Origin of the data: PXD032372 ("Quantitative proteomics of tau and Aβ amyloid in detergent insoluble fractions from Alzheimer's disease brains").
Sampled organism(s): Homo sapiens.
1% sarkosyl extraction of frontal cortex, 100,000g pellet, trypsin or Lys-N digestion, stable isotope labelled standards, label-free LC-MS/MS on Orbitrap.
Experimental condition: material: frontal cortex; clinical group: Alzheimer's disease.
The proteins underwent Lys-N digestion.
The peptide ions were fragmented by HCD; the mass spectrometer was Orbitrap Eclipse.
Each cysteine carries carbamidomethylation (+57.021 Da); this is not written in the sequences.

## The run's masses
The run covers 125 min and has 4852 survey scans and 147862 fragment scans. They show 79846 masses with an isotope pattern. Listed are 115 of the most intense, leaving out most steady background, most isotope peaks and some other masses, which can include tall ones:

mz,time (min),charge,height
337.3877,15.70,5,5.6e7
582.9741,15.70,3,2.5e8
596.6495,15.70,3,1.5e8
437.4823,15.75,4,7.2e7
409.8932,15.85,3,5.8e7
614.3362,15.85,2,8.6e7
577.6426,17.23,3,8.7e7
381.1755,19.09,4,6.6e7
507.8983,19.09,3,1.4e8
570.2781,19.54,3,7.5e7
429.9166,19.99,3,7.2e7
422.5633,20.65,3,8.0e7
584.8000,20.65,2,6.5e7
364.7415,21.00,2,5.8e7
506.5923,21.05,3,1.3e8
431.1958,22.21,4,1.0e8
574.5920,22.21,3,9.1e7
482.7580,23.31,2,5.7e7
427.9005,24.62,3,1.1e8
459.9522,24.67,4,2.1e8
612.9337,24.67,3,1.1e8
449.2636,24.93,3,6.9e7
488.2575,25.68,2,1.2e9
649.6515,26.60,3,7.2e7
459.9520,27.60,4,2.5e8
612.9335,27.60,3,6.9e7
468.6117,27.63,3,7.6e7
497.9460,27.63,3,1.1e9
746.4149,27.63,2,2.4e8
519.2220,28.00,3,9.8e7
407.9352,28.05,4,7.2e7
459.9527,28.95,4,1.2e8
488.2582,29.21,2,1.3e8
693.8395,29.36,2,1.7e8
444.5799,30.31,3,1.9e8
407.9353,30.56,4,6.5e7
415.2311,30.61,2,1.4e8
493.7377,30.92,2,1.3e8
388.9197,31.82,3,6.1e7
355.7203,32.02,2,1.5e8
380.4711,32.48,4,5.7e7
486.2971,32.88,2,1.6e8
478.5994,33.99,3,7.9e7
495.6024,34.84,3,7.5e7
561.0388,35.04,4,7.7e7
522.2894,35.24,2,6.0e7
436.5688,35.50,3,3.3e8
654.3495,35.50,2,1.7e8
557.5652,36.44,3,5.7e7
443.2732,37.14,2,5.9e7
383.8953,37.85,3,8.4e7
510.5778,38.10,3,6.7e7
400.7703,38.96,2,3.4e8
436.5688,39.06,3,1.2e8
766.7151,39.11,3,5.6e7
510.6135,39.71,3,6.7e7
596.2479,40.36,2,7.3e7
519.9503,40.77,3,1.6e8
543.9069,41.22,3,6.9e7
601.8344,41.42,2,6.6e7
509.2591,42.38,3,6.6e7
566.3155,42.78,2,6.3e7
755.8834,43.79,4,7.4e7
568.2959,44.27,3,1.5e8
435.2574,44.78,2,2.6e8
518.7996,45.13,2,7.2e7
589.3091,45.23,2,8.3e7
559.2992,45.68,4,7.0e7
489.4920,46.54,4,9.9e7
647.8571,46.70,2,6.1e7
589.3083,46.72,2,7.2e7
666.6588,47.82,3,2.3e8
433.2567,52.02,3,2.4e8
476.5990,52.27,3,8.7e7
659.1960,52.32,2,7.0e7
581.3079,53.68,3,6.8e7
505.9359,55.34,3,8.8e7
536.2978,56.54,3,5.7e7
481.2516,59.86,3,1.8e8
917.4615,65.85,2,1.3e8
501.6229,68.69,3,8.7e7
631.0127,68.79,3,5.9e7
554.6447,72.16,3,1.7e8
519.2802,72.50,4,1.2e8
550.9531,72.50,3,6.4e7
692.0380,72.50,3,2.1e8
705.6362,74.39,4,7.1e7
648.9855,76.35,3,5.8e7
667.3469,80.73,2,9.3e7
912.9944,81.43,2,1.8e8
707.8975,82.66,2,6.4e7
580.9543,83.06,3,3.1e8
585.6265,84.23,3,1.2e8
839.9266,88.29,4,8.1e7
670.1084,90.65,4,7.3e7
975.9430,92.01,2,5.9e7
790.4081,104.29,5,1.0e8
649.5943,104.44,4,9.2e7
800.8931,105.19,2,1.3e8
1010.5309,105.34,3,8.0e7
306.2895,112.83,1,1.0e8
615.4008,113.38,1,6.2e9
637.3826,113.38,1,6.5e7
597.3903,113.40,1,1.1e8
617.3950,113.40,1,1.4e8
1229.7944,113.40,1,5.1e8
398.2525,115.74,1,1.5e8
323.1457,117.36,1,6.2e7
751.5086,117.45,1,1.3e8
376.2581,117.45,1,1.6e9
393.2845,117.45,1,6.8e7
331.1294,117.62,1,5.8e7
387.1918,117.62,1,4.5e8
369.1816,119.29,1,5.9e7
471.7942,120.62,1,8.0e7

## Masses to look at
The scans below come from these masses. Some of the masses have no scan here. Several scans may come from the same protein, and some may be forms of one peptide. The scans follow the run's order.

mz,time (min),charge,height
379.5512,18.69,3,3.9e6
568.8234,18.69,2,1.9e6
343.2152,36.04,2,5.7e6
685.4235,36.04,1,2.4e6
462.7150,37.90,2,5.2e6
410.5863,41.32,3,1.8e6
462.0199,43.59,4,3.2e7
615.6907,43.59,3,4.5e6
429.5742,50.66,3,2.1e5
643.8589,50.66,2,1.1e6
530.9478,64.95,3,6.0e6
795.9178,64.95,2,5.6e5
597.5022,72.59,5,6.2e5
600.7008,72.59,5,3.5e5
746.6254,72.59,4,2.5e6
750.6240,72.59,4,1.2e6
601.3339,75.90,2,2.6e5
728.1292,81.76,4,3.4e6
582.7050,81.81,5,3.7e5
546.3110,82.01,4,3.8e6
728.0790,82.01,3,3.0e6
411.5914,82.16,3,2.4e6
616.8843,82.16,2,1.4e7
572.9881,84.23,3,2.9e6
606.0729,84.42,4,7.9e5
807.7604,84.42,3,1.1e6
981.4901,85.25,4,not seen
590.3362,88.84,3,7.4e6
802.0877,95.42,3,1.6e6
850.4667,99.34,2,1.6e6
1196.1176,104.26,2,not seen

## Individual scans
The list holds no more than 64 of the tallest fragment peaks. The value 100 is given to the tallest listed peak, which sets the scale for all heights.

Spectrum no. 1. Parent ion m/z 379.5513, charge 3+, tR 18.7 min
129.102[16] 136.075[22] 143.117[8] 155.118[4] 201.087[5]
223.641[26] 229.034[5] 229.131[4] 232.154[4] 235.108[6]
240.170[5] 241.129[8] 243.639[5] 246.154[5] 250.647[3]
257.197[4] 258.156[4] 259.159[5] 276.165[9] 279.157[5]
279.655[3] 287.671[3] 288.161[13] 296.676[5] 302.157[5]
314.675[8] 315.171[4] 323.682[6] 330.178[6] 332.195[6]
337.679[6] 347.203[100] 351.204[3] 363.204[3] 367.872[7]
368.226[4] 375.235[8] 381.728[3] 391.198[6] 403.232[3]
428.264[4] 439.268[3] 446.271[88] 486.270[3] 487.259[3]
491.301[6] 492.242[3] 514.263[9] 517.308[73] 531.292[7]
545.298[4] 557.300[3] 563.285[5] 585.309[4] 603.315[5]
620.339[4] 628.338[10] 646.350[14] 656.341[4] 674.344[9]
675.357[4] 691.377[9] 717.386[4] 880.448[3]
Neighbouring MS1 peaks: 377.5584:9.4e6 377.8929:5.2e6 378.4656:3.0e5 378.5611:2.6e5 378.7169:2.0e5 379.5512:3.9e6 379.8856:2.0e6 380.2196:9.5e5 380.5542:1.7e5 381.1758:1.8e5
Possible identities:
1. KKYAEAVTRA | 99%
From: Phosphoglycerate kinase 1 (PGK1, P00558)
Annotated peaks: y3 347.203; y4 446.271; y5 517.308; y4²⁺ 223.641; imm(Y) 136.075; b2²⁺ 129.102; y6 646.350; y6-H2O 628.338; b6 691.377; b6-NH3 674.344; y6-H2O²⁺ 314.675; y3-NH3 330.178; y6²⁺ 323.682; b4 491.301; internal YA 235.108; b6-NH3²⁺ 337.679; b5-NH3²⁺ 302.157; b5-NH3 603.315; y2 246.154; y5²⁺ 259.159; internal AE 201.087; b2-NH3 240.170; internal TR 258.156; b2 257.197; y6-NH3²⁺ 315.171; y7 717.386; y2-NH3 229.131; b5 620.339; y4-H2O 428.264; internal KYAE 492.242; y5-NH3²⁺ 250.647; internal KYA 363.204; y8 880.448; b3-NH3 403.232

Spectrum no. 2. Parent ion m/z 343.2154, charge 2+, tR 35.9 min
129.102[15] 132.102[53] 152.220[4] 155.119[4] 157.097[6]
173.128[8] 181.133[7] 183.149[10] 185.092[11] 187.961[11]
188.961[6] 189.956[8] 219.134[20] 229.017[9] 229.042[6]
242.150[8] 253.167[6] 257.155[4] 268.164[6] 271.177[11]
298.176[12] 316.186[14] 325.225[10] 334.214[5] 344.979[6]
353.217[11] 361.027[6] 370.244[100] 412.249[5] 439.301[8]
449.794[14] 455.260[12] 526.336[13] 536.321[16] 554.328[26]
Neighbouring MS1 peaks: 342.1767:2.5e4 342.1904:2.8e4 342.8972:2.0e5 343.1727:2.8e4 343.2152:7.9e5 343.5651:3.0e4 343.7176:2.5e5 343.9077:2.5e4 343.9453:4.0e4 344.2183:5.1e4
Possible identities:
1. KAAVPSI | 98%
From: Phosphoglycerate kinase 1 (PGK1, P00558)
Annotated peaks: b4 370.244; y1 132.102; b6 554.328; y2 219.134; b6-H2O 536.321; y3 316.186; a6 526.336; y3-H2O 298.176; b3 271.177; internal PS 185.092; b4-NH3 353.217; internal AAV 242.150; internal PS-CO 157.097; b3-H2O 253.167; internal AVP 268.164

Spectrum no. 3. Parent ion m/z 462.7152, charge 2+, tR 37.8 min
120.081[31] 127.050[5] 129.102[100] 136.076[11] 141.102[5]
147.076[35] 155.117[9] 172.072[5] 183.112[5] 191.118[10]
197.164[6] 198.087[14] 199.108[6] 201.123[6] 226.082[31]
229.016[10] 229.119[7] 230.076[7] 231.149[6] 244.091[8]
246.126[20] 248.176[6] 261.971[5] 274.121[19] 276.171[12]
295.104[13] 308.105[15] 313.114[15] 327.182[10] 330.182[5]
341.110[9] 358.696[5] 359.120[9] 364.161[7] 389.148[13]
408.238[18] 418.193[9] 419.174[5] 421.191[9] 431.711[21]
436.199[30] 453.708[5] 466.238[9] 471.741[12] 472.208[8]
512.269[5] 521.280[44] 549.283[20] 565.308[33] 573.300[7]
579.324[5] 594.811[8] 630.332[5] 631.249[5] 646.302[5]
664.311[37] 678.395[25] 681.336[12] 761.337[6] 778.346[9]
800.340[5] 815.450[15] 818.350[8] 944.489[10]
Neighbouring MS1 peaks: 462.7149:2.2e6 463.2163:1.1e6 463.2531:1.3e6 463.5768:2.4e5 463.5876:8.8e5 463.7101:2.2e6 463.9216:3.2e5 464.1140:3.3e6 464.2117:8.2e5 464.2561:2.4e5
Possible identities:
1. KFCLDNGA | 99%
From: Phosphoglycerate kinase 1 (PGK1, P00558)
Annotated peaks: b5 664.311; y2 147.076; imm(F) 120.081; b3 436.199; b4 549.283; internal CLD 389.148; b2 276.171; b7²⁺ 418.193; internal FCL 421.191; y4-NH3 359.120; b6 778.346; b7-NH3 818.350; y3-NH3 244.091; y5-NH3 472.208; b6-NH3 761.337; a2 248.176; parent-H2O²⁺ 453.708; b5-H2O 646.302; b3-NH3 419.174; y6-H2O 631.249
Probably mixed in: KAFPEHLYQRV, charge 3, m/z 463.25; its peaks: y4 565.308; b5 573.300; y5 678.395; y6 815.450; y7 944.489

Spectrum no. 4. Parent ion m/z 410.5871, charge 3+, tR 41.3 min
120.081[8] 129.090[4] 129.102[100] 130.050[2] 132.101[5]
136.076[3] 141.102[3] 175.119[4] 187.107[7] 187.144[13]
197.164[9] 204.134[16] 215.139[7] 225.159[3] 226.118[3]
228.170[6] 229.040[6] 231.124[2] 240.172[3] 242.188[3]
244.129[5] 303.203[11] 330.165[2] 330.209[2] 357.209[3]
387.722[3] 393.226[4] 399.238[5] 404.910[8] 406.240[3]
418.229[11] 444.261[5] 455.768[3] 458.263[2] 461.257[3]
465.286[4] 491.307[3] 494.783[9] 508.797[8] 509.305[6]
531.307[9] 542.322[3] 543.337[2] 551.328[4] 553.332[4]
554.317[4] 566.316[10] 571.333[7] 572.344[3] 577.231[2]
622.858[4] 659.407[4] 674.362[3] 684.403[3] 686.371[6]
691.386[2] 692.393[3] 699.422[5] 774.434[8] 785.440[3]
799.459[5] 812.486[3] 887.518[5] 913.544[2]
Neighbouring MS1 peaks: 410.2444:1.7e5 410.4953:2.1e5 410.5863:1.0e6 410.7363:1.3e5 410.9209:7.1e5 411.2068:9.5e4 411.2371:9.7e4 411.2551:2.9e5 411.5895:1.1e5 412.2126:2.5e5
Possible identities:
1. KLTLDKLDVKG | 99%
From: Phosphoglycerate kinase 1 (PGK1, P00558)
Annotated peaks: y2 204.134; y4 418.229; y3 303.203; y9²⁺ 494.783; y5 531.307; y7 774.434; parent-NH3³⁺ 404.910; y2-NH3 187.107; y8 887.518; y8²⁺ 444.261; b5-NH3 554.317; y10²⁺ 551.328; y6 659.407; b5-H2O 553.332; b8-NH3²⁺ 455.768; y7²⁺ 387.722; b2-NH3 225.159; internal LDK 357.209; y10-H2O²⁺ 542.322; b2 242.188; y6²⁺ 330.209; internal TLD 330.165; internal TLDK 458.263

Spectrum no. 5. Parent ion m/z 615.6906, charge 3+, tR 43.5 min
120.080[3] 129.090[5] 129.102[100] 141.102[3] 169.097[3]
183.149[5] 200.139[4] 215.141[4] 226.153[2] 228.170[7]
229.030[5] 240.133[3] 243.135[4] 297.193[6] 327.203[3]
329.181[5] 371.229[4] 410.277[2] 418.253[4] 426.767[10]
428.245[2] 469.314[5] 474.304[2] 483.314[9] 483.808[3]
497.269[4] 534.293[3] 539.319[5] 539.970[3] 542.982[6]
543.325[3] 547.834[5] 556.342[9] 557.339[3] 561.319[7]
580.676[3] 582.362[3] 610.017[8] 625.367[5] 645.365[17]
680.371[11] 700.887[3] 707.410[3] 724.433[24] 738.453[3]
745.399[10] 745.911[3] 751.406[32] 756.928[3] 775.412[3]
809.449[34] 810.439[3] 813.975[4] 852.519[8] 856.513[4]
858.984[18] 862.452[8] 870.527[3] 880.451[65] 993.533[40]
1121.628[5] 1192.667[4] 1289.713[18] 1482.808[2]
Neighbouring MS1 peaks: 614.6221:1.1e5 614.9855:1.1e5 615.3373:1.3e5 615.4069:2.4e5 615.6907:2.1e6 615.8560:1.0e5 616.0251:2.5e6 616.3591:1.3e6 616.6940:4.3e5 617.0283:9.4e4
Possible identities:
1. KVKAEPAKIEAFRASLS | 99%
From: Phosphoglycerate kinase 1 (PGK1, P00558)
Annotated peaks: y8 880.451; y9 993.533; y15²⁺ 809.449; y7 751.406; b7 724.433; y12 1289.713; y16²⁺ 858.984; y12²⁺ 645.365; y6 680.371; b8²⁺ 426.767; y14²⁺ 745.399; b9²⁺ 483.314; b5 556.342; parent-NH3³⁺ 610.017; y10²⁺ 561.319; b2 228.170; internal PAK 297.193; internal KAE 329.181; b10²⁺ 547.834; b5-NH3 539.319; y10 1121.628; internal KIE 371.229; internal IE 243.135; y9²⁺ 497.269; b15²⁺ 813.975; internal KA 200.139; y11 1192.667; b8-NH3²⁺ 418.253; imm(F) 120.080; b7-NH3 707.410; internal PA-CO 141.102; internal PA 169.097; b6²⁺ 327.203; y15³⁺ 539.970; b4-NH3 410.277; b9-H2O²⁺ 474.304

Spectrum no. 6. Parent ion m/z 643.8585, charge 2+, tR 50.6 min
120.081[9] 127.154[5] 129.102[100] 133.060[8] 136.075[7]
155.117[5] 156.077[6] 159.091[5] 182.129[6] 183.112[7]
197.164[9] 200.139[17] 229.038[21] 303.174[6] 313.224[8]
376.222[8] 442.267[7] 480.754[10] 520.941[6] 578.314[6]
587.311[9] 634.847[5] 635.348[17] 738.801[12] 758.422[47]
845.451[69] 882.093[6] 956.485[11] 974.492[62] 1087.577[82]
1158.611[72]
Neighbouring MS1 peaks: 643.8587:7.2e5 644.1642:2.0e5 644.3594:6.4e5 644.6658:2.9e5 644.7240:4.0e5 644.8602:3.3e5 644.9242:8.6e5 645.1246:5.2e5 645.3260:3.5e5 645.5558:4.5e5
Possible identities:
1. KALESPERPFL | 99%
From: Phosphoglycerate kinase 1 (PGK1, P00558)
Annotated peaks: y9 1087.577; y10 1158.611; y7 845.451; y8 974.492; y6 758.422; b2 200.139; parent-NH3²⁺ 635.348; y8-H2O 956.485; imm(F) 120.081; b3 313.224; y3 376.222; b2-NH3 183.112; b4 442.267; b2-H2O 182.129; b10²⁺ 578.314; parent-H2O²⁺ 634.847

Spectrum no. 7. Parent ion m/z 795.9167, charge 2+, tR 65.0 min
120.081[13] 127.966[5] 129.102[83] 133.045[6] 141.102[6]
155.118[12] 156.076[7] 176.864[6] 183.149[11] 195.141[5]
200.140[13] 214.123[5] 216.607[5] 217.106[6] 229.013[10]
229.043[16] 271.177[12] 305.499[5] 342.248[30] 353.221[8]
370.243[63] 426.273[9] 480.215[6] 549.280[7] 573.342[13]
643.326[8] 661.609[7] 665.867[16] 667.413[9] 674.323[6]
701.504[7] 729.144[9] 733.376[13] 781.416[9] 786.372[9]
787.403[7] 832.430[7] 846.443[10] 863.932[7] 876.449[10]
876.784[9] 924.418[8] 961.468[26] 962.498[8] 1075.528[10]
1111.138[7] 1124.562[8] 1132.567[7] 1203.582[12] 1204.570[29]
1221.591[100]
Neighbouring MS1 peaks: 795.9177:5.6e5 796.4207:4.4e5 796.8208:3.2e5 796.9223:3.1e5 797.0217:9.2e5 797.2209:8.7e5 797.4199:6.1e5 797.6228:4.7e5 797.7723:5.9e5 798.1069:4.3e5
Relative to scan 2, the neutral mass is about 905.40 Da heavier. The peaks in common include that scan's b3 and b4. Shifted by that mass: that scan's y3 to 1221.591 (y11 here).
Possible identities:
1. KAAVPSIKFCLDNGA | 90%
From: Phosphoglycerate kinase 1 (PGK1, P00558)
Annotated peaks: y11 1221.591; b4 370.243; a4 342.248; y11-NH3 1204.570; b12²⁺ 665.867; imm(F) 120.081; internal PSIKF 573.342; b2 200.140; y11-H2O 1203.582; b3 271.177; internal PSIK 426.273; b7 667.413; y10 1124.562; y8 924.418; b4-NH3 353.221; parent-NH3²⁺ 787.403

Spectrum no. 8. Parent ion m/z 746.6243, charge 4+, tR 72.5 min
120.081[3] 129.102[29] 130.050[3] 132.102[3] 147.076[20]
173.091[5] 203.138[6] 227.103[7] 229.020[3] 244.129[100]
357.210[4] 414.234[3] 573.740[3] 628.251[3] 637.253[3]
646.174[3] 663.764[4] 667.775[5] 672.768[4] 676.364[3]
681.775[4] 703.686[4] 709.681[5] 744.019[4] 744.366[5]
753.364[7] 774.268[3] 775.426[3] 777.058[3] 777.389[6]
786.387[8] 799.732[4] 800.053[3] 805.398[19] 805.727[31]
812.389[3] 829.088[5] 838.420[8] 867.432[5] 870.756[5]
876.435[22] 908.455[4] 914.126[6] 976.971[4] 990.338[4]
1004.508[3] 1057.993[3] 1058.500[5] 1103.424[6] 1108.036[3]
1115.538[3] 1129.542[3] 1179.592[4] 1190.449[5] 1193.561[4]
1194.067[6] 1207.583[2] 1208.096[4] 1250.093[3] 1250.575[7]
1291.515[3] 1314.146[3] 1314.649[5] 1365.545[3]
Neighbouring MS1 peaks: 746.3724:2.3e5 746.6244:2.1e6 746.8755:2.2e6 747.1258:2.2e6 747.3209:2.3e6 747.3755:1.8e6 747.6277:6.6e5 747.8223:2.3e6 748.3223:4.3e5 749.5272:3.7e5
Possible identities:
1. KLGDVYVNDAFGTAHRAHSSMVGVNLPQ | 99%
From: Phosphoglycerate kinase 1 (PGK1, P00558)
Annotated peaks: y2 244.129; b23³⁺+i 805.727; b25³⁺ 876.435; y1 147.076; b23³⁺ 805.398; b24³⁺ 838.420; b22³⁺ 786.387; y2-NH3 227.103; b21³⁺ 753.364; b26³⁺ 914.126; b25²⁺+i 1314.649; b20³⁺ 709.681; internal TA 173.091; b10-NH3 1058.500; b17²⁺ 908.455; y3 357.210; imm(F) 120.081; b9 1004.508; y1-NH3 130.050; b4 414.234; b6 676.364; b21²⁺ 1129.542; b7 775.426; b25²⁺ 1314.146; b23²⁺ 1207.583

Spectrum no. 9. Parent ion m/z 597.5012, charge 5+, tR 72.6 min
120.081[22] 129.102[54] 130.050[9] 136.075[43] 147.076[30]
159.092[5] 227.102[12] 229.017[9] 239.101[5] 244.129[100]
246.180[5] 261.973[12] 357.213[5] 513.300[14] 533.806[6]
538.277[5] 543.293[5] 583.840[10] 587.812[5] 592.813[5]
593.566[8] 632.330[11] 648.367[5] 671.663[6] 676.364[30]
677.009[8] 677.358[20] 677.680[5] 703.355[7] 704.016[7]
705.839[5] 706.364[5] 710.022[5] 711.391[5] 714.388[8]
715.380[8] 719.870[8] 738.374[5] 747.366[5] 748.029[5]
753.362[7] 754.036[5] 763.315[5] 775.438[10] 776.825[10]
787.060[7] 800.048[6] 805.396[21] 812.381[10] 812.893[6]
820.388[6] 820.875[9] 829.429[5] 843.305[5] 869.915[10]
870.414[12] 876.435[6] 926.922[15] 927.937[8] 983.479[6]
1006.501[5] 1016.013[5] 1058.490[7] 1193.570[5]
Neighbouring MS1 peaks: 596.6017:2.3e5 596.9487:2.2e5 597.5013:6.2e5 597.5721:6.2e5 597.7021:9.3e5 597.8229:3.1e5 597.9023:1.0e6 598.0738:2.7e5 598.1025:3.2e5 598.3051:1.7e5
Same neutral mass as scan 8, at another charge and at about the same time. Recurring here: scan 8's b6, b7, b21³⁺, b23³⁺, b25³⁺, y1, y2 and y3.
Possible identities:
1. KLGDVYVNDAFGTAHRAHSSMVGVNLPQ | 90%
From: Phosphoglycerate kinase 1 (PGK1, P00558)
Annotated peaks: y2 244.129; imm(Y) 136.075; y1 147.076; b6 676.364; imm(F) 120.081; b23³⁺ 805.396; b5 513.300; y2-NH3 227.102; b7 775.438; y1-NH3 130.050; b21³⁺ 753.362; b25³⁺ 876.435; b10²⁺ 538.277; a6 648.367; y3 357.213

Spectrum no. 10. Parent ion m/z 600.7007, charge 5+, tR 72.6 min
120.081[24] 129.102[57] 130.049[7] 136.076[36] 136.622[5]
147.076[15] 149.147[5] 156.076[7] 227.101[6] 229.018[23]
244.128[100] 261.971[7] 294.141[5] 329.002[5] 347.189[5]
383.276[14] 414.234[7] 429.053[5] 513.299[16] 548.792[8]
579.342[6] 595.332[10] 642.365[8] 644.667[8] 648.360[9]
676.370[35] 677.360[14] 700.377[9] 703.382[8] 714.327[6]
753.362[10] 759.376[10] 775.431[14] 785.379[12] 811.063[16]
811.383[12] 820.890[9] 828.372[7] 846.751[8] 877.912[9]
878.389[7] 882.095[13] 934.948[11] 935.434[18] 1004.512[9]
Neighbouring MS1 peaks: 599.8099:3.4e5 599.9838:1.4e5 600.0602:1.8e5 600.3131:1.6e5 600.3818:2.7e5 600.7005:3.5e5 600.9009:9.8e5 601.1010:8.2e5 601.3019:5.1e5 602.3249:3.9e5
Relative to scan 9, the neutral mass is about 16.00 Da heavier. Shared peaks include scan 9's b5, b6, b7, y1 and y2.
Possible identities:
1. KLGDVYVNDAFGTAHRAHSSM(+15.99)VGVNLPQ | 90%
From: Phosphoglycerate kinase 1 (PGK1, P00558)
Annotated peaks: y2 244.128; imm(Y) 136.076; b6 676.370; imm(F) 120.081; b5 513.299; y1 147.076; b7 775.431; b9 1004.512; y1-NH3 130.049; b4 414.234; y2-NH3 227.101

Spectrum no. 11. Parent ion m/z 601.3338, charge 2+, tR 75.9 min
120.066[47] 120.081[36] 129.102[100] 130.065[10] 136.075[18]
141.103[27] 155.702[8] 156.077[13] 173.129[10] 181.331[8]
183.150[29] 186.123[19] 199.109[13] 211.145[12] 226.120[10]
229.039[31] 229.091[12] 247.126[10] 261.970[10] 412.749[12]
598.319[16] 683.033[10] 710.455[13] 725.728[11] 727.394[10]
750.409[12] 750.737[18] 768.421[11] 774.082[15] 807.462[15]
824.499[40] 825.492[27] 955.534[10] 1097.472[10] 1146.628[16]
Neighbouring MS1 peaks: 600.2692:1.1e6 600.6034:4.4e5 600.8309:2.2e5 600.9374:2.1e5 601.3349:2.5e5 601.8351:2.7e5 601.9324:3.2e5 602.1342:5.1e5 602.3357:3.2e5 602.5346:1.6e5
Possible identities:
1. KIQLINNMLD | 90%
From: Phosphoglycerate kinase 1 (PGK1, P00558)
Annotated peaks: b7 824.499; b7-NH3 807.462; b6 710.455; b7²⁺ 412.749; b8 955.534; y2 247.126

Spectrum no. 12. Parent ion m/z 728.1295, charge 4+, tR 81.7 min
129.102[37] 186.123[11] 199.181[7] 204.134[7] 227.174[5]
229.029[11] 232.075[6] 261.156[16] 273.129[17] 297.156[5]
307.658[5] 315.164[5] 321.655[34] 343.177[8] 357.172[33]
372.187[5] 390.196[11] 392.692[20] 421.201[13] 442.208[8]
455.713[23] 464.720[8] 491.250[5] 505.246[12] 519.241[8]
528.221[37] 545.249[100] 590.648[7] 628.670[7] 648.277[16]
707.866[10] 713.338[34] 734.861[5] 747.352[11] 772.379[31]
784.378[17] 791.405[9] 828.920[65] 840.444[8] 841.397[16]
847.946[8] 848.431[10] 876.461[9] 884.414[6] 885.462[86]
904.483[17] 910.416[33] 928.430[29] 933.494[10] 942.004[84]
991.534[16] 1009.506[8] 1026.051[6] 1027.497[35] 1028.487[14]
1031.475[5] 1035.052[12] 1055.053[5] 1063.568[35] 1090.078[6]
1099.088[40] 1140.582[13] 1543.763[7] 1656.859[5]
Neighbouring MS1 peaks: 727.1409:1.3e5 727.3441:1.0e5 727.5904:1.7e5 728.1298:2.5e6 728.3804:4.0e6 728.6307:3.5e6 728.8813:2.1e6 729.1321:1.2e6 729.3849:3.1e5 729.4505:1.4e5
Possible identities:
1. KACANPAAGSVILLENLRFHVEEEGKG | 99%
From: Phosphoglycerate kinase 1 (PGK1, P00558)
Annotated peaks: b5 545.249; y15²⁺ 885.462; y16²⁺ 942.004; y14²⁺ 828.920; y20²⁺ 1099.088; b5-NH3 528.221; b11 1027.497; y19²⁺ 1063.568; b7 713.338; b6²⁺ 321.655; b7²⁺ 357.172; b10-H2O 910.416; y13²⁺ 772.379; b10 928.430; b10-H2O²⁺ 455.713; b8²⁺ 392.692; b5²⁺ 273.129; b8 784.378; b9 841.397; y17²⁺ 991.534; y6 648.277; y3 261.156; b9²⁺ 421.201; b12 1140.582; y18²⁺ 1035.052; b11-H2O²⁺ 505.246; y7 747.352; y2-H2O 186.123; y4 390.196; y12²⁺ 707.866; y16-NH3²⁺ 933.494; y15-H2O²⁺ 876.461; y5 519.241; b10²⁺ 464.720; internal IL-CO 199.181; y13 1543.763; y2 204.134; y15³⁺ 590.648; y20-H2O²⁺ 1090.078; y8 884.414; internal AC 232.075; y18-H2O²⁺ 1026.051; internal IL 227.174; internal PAAG 297.156; y9 1031.475; y4-H2O 372.187; internal EGK 315.164; y19-NH3²⁺ 1055.053

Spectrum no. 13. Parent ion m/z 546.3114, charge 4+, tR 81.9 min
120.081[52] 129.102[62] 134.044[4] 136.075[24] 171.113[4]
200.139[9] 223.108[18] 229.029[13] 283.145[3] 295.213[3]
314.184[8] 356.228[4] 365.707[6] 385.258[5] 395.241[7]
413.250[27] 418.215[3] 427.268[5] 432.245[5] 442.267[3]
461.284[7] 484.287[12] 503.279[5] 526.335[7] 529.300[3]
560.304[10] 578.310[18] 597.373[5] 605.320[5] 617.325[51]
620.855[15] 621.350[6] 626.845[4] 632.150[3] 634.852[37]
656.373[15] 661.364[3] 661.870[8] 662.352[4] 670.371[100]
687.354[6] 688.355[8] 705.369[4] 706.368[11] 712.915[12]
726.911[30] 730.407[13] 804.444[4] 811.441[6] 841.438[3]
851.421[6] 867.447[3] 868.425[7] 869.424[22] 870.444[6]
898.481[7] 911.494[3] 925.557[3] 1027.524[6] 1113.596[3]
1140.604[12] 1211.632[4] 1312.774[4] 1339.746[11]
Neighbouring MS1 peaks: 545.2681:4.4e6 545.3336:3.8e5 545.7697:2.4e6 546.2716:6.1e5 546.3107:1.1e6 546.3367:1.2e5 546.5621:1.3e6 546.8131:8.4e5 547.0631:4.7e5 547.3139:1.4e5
Against scan 6, the neutral mass is about 895.51 Da heavier. Shared peaks include scan 6's b2, b4 and b10²⁺.
Possible identities:
1. KALESPERPFLAILGGAKVAD | 99%
From: Phosphoglycerate kinase 1 (PGK1, P00558)
Annotated peaks: b12²⁺ 670.371; imm(F) 120.081; y7 617.325; b11²⁺ 634.852; b13²⁺ 726.911; y9-H2O²⁺ 413.250; b10²⁺ 578.310; y8 730.407; b12 1339.746; y6 560.304; b2 200.139; internal GGAK 314.184; y8²⁺ 365.707; y4 432.245; y5 503.279; y1 134.044; internal LG 171.113; internal GAKV 356.228; b4 442.267; b12-H2O²⁺ 661.364; b3-H2O 295.213; b5 529.300; b8 911.494

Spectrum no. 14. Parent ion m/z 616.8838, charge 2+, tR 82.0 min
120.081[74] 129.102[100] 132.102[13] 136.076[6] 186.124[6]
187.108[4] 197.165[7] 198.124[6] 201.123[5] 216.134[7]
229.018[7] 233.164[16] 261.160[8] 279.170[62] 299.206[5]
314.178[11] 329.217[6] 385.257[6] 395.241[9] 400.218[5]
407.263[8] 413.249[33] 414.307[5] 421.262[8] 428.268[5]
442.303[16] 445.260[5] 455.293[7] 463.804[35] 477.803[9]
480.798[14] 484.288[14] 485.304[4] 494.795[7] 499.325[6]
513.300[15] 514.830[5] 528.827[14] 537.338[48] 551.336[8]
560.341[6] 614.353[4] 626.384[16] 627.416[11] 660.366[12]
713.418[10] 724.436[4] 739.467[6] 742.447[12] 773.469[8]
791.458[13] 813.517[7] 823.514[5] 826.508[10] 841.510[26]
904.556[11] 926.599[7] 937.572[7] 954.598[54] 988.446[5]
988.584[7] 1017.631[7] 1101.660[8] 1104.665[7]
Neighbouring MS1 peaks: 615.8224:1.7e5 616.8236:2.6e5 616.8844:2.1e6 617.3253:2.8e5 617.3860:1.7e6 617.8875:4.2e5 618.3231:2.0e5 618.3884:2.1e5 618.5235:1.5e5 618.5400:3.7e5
Possible identities:
1. KSLLGKDVLFL | 99%
From: Phosphoglycerate kinase 1 (PGK1, P00558) (or a close relative)
Annotated peaks: imm(F) 120.081; y2 279.170; b9 954.598; b8 841.510; b4 442.303; y7 791.458; y1 132.102; b7 742.447; b6 627.416; y8 904.556; b9²⁺ 477.803; y2-H2O 261.160; b10²⁺ 551.336; b10 1101.660; b8²⁺ 421.262; y10 1104.665; b2 216.134; a9 926.599; a8 813.517; b9-NH3 937.572; y9 1017.631; b3 329.217; internal GK 186.124; b5 499.325; b2-H2O 198.124; a4 414.307; internal GKDV 400.218; internal LGK 299.206; internal SL 201.123; b8-H2O 823.514; b7-H2O 724.436

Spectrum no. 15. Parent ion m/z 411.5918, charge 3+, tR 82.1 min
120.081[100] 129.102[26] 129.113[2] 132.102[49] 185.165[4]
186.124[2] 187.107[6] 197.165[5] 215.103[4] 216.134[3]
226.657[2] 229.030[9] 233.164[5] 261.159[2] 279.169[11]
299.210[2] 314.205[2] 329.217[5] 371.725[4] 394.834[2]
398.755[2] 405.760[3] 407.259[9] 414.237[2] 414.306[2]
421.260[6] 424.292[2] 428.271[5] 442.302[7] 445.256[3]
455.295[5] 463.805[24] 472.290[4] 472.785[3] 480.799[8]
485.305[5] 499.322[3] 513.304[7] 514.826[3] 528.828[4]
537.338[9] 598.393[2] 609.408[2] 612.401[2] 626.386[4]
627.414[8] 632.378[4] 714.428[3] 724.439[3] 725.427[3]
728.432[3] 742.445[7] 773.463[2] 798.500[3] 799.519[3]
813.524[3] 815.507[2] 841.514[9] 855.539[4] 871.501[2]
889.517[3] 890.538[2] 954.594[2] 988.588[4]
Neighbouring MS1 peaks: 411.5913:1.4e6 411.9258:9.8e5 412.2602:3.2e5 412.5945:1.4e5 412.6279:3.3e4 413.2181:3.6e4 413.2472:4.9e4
The same neutral mass as scan 14, at another charge and at about the same time. Shared peaks include scan 14's b5, b6, b7, b8, b8²⁺, b9, y1 and y2.
Possible identities:
1. KSLLGKDVLFL | 99%
From: Phosphoglycerate kinase 1 (PGK1, P00558) (or a close relative)
Annotated peaks: imm(F) 120.081; y1 132.102; y2 279.169; b8 841.514; b6 627.414; b7 742.445; b4 442.302; b8²⁺ 421.260; internal DV-CO 187.107; b3 329.217; internal DV 215.103; b7²⁺ 371.725; b7-H2O 724.439; b2 216.134; b5 499.322; internal GK 186.124; internal LGKD 414.237; b6-H2O 609.408; internal SLL 314.205; b4-H2O 424.292; b9 954.594; y2-H2O 261.159; a4 414.306

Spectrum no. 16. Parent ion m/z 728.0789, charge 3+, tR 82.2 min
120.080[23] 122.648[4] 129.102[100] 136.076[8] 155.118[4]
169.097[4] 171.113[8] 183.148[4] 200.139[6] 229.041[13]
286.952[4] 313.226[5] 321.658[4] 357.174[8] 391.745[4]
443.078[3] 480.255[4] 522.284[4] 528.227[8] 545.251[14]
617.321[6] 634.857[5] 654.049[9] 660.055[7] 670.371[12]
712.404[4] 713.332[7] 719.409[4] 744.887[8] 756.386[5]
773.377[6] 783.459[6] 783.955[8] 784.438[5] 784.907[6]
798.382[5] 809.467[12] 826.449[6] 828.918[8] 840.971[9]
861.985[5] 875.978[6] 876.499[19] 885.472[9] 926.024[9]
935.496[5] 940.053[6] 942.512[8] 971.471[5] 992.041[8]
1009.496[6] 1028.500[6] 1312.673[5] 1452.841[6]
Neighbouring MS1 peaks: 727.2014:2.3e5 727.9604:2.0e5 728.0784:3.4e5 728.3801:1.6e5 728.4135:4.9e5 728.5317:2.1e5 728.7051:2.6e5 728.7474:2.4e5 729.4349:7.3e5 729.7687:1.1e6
Same neutral mass as scan 13, at another charge and at about the same time. Shared peaks include scan 13's b2, b11²⁺, b12²⁺ and y7.
Possible identities:
1. KALESPERPFLAILGGAKVAD | 90%
From: Phosphoglycerate kinase 1 (PGK1, P00558)
Annotated peaks: imm(F) 120.080; b12²⁺ 670.371; b14²⁺+i 783.955; y19²⁺ 992.041; b18²⁺ 940.053; b13 1452.841; b14²⁺ 783.459; b2 200.139; y7 617.321; y17-H2O²⁺ 861.985; y18²⁺ 935.496; b3 313.226; b11²⁺ 634.857; y8-H2O 712.404; internal PERP 480.255

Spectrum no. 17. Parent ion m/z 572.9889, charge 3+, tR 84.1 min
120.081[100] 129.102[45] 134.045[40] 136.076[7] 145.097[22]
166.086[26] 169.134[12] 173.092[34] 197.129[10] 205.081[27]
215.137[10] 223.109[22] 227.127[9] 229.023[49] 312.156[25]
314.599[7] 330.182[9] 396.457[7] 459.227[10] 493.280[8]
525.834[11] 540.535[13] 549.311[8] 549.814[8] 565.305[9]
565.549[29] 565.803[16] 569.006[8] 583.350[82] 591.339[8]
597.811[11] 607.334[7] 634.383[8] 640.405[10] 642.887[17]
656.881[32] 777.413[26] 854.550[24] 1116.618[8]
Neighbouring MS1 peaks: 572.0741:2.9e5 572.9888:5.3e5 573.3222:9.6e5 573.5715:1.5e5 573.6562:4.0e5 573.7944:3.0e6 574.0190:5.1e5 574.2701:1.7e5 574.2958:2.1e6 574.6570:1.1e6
Possible identities:
1. KNGVKITLPVDFVTAD | 90%
From: Phosphoglycerate kinase 1 (PGK1, P00558)
Annotated peaks: imm(F) 120.081; b11²⁺ 583.350; y1 134.045; internal TA 173.092; b12²⁺ 656.881; y2 205.081; internal PVD 312.156; b8 854.550; internal TA-CO 145.097; internal PV-CO 169.134; b10²⁺ 525.834; internal PV 197.129; b6 640.405; internal IT 215.137

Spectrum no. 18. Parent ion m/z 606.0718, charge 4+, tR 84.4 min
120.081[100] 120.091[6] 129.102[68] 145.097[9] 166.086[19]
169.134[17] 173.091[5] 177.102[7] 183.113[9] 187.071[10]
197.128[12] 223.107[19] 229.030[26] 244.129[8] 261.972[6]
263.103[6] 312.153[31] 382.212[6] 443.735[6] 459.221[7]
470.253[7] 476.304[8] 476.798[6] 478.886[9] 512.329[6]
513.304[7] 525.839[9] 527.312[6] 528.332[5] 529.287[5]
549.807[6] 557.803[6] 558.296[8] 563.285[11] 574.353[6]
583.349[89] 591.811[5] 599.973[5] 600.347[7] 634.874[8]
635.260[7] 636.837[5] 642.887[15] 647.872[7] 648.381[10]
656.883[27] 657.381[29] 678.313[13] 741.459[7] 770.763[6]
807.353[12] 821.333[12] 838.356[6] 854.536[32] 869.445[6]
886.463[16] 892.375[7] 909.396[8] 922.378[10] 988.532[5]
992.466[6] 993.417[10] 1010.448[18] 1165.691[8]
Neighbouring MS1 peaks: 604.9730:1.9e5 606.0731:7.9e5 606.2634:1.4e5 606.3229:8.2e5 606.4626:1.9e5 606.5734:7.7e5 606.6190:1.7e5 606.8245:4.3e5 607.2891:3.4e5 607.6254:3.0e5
Compared with scan 17, the neutral mass is about 704.31 Da heavier. Shared peaks include scan 17's b8, b10²⁺, b11²⁺ and b12²⁺. Shifted by that mass: that scan's y1 to 838.356 (y7 here), y2 to 909.396 (y8 here).
Possible identities:
1. KNGVKITLPVDFVTADKFDENA | 90%
From: Phosphoglycerate kinase 1 (PGK1, P00558)
Annotated peaks: imm(F) 120.081; b11²⁺ 583.349; b8 854.536; internal PVD 312.153; b12²⁺+i 657.381; b12²⁺ 656.883; y9 1010.448; internal PV-CO 169.134; y7-NH3 821.333; internal PV 197.128; b12-NH3²⁺ 648.381; y9-NH3 993.417; y2-NH3 187.071; internal TA-CO 145.097; b10²⁺ 525.839; y8 909.396; b11 1165.691; b9²⁺ 476.304; internal DK 244.129; internal PVDF 459.221; b7 741.459; y8-NH3 892.375; b12-H2O²⁺ 647.872; y7 838.356; b4-NH3 382.212; internal DF 263.103; b11-H2O²⁺ 574.353; internal TA 173.091

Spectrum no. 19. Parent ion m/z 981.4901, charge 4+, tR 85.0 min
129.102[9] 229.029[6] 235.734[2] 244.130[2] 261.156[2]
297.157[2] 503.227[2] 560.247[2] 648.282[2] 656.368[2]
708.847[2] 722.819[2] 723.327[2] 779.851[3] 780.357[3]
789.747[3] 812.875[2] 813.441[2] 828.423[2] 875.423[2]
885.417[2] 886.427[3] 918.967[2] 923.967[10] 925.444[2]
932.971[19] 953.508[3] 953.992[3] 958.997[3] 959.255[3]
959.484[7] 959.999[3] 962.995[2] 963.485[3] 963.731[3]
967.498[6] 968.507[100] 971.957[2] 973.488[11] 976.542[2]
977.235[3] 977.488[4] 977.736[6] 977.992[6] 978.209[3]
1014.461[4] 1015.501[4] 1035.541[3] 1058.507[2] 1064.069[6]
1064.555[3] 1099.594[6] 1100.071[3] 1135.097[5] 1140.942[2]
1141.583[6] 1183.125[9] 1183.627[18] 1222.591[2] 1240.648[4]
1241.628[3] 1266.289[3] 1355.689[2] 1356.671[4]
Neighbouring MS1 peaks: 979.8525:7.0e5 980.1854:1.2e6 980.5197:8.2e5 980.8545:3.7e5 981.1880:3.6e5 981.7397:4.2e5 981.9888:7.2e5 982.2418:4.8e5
Against scan 12, this peptide measures about 1013.44 Da heavier. Recurring here: that scan's y3 and y6. Shifted by that mass, divided by the ion's charge: that scan's b5²⁺ to 779.851 (b14²⁺ here).
Possible identities:
1. KDCVGPEVEKACANPAAGSVILLENLRFHVEEEGKG | 90%
From: Phosphoglycerate kinase 1 (PGK1, P00558)
Annotated peaks: y22²⁺+i 1183.627; y22²⁺ 1183.125; parent-NH3⁴⁺+3i 977.992; parent-NH3⁴⁺+2i 977.736; parent-NH3⁴⁺+i 977.488; b9 1014.461; b14²⁺+i 780.357; b14²⁺ 779.851; b8+i 886.427; parent-NH3⁴⁺ 977.235; b8 885.417; y25²⁺ 1355.689; b4 503.227; b13²⁺+i 723.327; y6 648.282; y3 261.156; b5 560.247; b13²⁺ 722.819; b2 244.130

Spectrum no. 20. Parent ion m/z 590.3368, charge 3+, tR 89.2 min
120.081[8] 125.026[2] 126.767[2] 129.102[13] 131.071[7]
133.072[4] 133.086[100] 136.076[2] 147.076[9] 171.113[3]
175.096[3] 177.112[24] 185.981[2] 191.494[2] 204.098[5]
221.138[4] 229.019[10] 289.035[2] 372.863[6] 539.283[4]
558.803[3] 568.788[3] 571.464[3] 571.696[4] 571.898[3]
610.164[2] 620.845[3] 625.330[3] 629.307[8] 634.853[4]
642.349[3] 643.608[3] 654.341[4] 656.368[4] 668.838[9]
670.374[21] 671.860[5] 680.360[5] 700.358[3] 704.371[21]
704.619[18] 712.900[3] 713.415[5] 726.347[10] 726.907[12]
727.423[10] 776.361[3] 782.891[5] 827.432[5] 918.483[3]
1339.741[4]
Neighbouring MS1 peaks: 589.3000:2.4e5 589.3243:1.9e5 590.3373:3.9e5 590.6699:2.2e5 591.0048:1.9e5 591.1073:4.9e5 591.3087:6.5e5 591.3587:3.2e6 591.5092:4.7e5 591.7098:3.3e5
Compared with scan 16, the neutral mass is about 413.23 Da lighter. The peaks in common include that scan's b11²⁺ and b12²⁺. Shifted by that mass: that scan's y7 to 204.098 (y3 here).
Possible identities:
1. KALESPERPFLAILGGA | 90%
From: Phosphoglycerate kinase 1 (PGK1, P00558)
Annotated peaks: b12²⁺ 670.374; b13²⁺ 726.907; y2 147.076; imm(F) 120.081; y3 204.098; b12 1339.741; b11²⁺ 634.853; y12²⁺ 620.845

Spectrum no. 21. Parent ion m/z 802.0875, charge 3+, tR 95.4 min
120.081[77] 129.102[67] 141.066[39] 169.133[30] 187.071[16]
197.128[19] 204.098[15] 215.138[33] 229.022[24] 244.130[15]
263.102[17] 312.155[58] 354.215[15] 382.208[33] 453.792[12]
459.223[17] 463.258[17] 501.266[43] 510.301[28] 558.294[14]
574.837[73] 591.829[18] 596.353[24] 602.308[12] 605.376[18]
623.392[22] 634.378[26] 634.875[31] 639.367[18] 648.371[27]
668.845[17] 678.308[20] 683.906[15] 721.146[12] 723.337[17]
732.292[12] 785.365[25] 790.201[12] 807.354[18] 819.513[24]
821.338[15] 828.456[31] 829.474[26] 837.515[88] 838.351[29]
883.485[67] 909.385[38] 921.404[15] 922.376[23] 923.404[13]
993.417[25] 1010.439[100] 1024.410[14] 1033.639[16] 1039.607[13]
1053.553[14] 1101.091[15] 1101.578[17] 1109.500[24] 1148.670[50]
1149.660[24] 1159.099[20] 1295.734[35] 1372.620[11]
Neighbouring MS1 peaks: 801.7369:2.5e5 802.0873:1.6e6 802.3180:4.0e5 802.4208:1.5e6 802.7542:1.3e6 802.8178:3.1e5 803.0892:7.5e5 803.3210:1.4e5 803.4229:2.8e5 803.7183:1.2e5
Relative to scan 18, the neutral mass is about 17.02 Da lighter. Recurring here: scan 18's y7, y8 and y9. Moved by the same mass, divided by the ion's charge: that scan's b8 to 837.515, b11 to 1148.670, b11²⁺ to 574.837, b12²⁺ to 648.371.
Possible identities:
1. KN(-17.03)GVKITLPVDFVTADKFDENA | 70%
From: Phosphoglycerate kinase 1 (PGK1, P00558), if the peptide is right
Annotated peaks: y9 1010.439; b8 837.515; imm(F) 120.081; b11²⁺ 574.837; internal PVD 312.155; b11 1148.670; y8 909.385; b12 1295.734; b4 382.208; internal IT 215.138; internal PV-CO 169.133; y7 838.351; b5 510.301; b12²⁺ 648.371; y9-NH3 993.417; b8-H2O 819.513; y10 1109.500; b6 623.392; internal PV 197.128; b6-H2O 605.376; b12-H2O²⁺ 639.367; internal DF 263.102; y6 723.337; internal PVDF 459.223; y2-NH3 187.071; b10 1033.639; internal DK 244.130; b20²⁺ 1101.091; b7-NH3²⁺ 354.215; y2 204.098; y7-NH3 821.338; internal PVDFV 558.294

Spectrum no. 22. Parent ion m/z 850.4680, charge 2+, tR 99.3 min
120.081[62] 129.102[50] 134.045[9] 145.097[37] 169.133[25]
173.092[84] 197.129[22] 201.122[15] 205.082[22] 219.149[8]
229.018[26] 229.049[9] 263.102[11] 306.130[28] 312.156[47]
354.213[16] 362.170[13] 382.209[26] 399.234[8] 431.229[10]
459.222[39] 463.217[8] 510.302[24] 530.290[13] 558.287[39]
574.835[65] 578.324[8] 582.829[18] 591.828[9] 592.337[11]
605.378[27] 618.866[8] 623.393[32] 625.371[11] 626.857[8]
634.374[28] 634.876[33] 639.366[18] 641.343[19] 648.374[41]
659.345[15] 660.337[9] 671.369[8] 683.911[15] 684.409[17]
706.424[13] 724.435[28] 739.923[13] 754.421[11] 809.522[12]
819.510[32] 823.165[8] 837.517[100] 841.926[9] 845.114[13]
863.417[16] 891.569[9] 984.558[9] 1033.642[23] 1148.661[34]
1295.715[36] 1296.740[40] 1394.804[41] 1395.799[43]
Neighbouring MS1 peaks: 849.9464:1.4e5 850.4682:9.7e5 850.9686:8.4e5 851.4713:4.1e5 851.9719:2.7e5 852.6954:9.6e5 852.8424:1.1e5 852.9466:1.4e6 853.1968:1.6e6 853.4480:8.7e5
Compared with scan 17, the neutral mass is about 17.02 Da lighter. Recurring here: scan 17's y1 and y2. Shifted by that mass, divided by the ion's charge: scan 17's b6 to 623.393, b8 to 837.517, b11²⁺ to 574.835, b12²⁺ to 648.374.
Possible identities:
1. KN(-17.03)GVKITLPVDFVTAD | 65%
From: Phosphoglycerate kinase 1 (PGK1, P00558), if the peptide is right
Annotated peaks: b8 837.517; internal TA 173.092; b11²⁺ 574.835; imm(F) 120.081; internal PVD 312.156; b13+i 1395.799; b12²⁺ 648.374; b13 1394.804; internal PVDF 459.222; internal TA-CO 145.097; b11 1148.661; b8-H2O 819.510; b6 623.393; y3 306.130; b7 724.435; b6-H2O 605.378; b4 382.209; internal PV-CO 169.133; b5 510.302; b10 1033.642; y2 205.082; internal PV 197.129; b12-H2O²⁺ 639.366; y8 863.417; a4 354.213; internal VT 201.122; internal PVDFVT 659.345; b7-H2O 706.424; internal VDF 362.170; b14-NH3²⁺ 739.923; a8 809.522; internal DF 263.102; y1 134.045; internal DFVT 463.217

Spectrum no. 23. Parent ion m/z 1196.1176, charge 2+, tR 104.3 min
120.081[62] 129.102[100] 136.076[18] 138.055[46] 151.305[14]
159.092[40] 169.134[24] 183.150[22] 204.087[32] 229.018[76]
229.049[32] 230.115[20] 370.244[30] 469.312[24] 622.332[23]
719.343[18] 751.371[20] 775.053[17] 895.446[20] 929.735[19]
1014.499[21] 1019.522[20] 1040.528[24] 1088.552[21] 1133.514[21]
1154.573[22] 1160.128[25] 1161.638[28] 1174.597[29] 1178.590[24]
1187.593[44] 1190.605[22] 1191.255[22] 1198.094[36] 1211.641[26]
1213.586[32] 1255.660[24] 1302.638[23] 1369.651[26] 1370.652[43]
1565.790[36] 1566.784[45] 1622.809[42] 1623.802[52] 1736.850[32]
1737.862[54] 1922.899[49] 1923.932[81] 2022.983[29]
Possible identities:
1. KQIVWNGPVGVFEWEAFARGT | 90%
From: Phosphoglycerate kinase 1 (PGK1, P00558)
Annotated peaks: imm(F) 120.081; y16+i 1737.862; b14-NH3 1623.802; y17 1922.899; y14+i 1566.784; parent-NH3²⁺ 1187.593; y12+i 1370.652; y15 1622.809; imm(W) 159.092; y14 1565.790; y16 1736.850; y10 1213.586; b3 370.244; b11-NH3 1161.638; y12 1369.651; b4 469.312; y6 622.332; y7 751.371

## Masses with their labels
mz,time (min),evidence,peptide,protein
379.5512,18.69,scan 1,KKYAEAVTRA,PGK1
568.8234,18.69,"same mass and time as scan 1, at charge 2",KKYAEAVTRA,PGK1
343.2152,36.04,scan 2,KAAVPSI,PGK1
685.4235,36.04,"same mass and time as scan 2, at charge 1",KAAVPSI,PGK1
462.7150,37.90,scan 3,KFCLDNGA,PGK1
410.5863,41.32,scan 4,KLTLDKLDVKG,PGK1
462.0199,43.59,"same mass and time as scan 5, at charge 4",KVKAEPAKIEAFRASLS,PGK1
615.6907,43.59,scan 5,KVKAEPAKIEAFRASLS,PGK1
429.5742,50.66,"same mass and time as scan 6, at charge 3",KALESPERPFL,PGK1
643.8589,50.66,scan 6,KALESPERPFL,PGK1
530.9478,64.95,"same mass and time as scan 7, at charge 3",KAAVPSIKFCLDNGA,PGK1
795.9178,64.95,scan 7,KAAVPSIKFCLDNGA,PGK1
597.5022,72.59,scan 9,KLGDVYVNDAFGTAHRAHSSMVGVNLPQ,PGK1
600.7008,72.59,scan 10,KLGDVYVNDAFGTAHRAHSSM(+15.99)VGVNLPQ,PGK1
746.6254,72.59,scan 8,KLGDVYVNDAFGTAHRAHSSMVGVNLPQ,PGK1
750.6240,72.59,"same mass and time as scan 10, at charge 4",KLGDVYVNDAFGTAHRAHSSM(+15.99)VGVNLPQ,PGK1
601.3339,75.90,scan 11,KIQLINNMLD,PGK1
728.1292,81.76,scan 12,KACANPAAGSVILLENLRFHVEEEGKG,PGK1
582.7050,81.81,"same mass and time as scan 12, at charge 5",KACANPAAGSVILLENLRFHVEEEGKG,PGK1
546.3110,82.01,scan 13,KALESPERPFLAILGGAKVAD,PGK1
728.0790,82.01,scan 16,KALESPERPFLAILGGAKVAD,PGK1
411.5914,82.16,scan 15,KSLLGKDVLFL,PGK1 (or a close relative)
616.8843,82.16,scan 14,KSLLGKDVLFL,PGK1 (or a close relative)
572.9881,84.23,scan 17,KNGVKITLPVDFVTAD,PGK1
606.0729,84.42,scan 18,KNGVKITLPVDFVTADKFDENA,PGK1
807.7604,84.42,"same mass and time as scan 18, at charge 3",KNGVKITLPVDFVTADKFDENA,PGK1
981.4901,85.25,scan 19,KDCVGPEVEKACANPAAGSVILLENLRFHVEEEGKG,PGK1
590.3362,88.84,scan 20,KALESPERPFLAILGGA,PGK1
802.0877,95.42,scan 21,KN(-17.03)GVKITLPVDFVTADKFDENA (uncertain),"PGK1, if the peptide is right"
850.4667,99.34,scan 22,KN(-17.03)GVKITLPVDFVTAD (uncertain),"PGK1, if the peptide is right"
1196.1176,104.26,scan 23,KQIVWNGPVGVFEWEAFARGT,PGK1

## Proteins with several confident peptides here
- Scans 1, 2, 3, 4, 5, 6, 7, 8, 9, 10, 11, 12, 13, 14, 15, 16, 17, 18, 19, 20 and 23: 17 peptides of Phosphoglycerate kinase 1 (PGK1, P00558). These scans cover residues 6-16, 41-55, 86-132, 139-183, 199-229, 275-296 and 322-352 of its 417 residues. 1 of the peptides could also come from a close relative. Scans 21 and 22 may belong here too.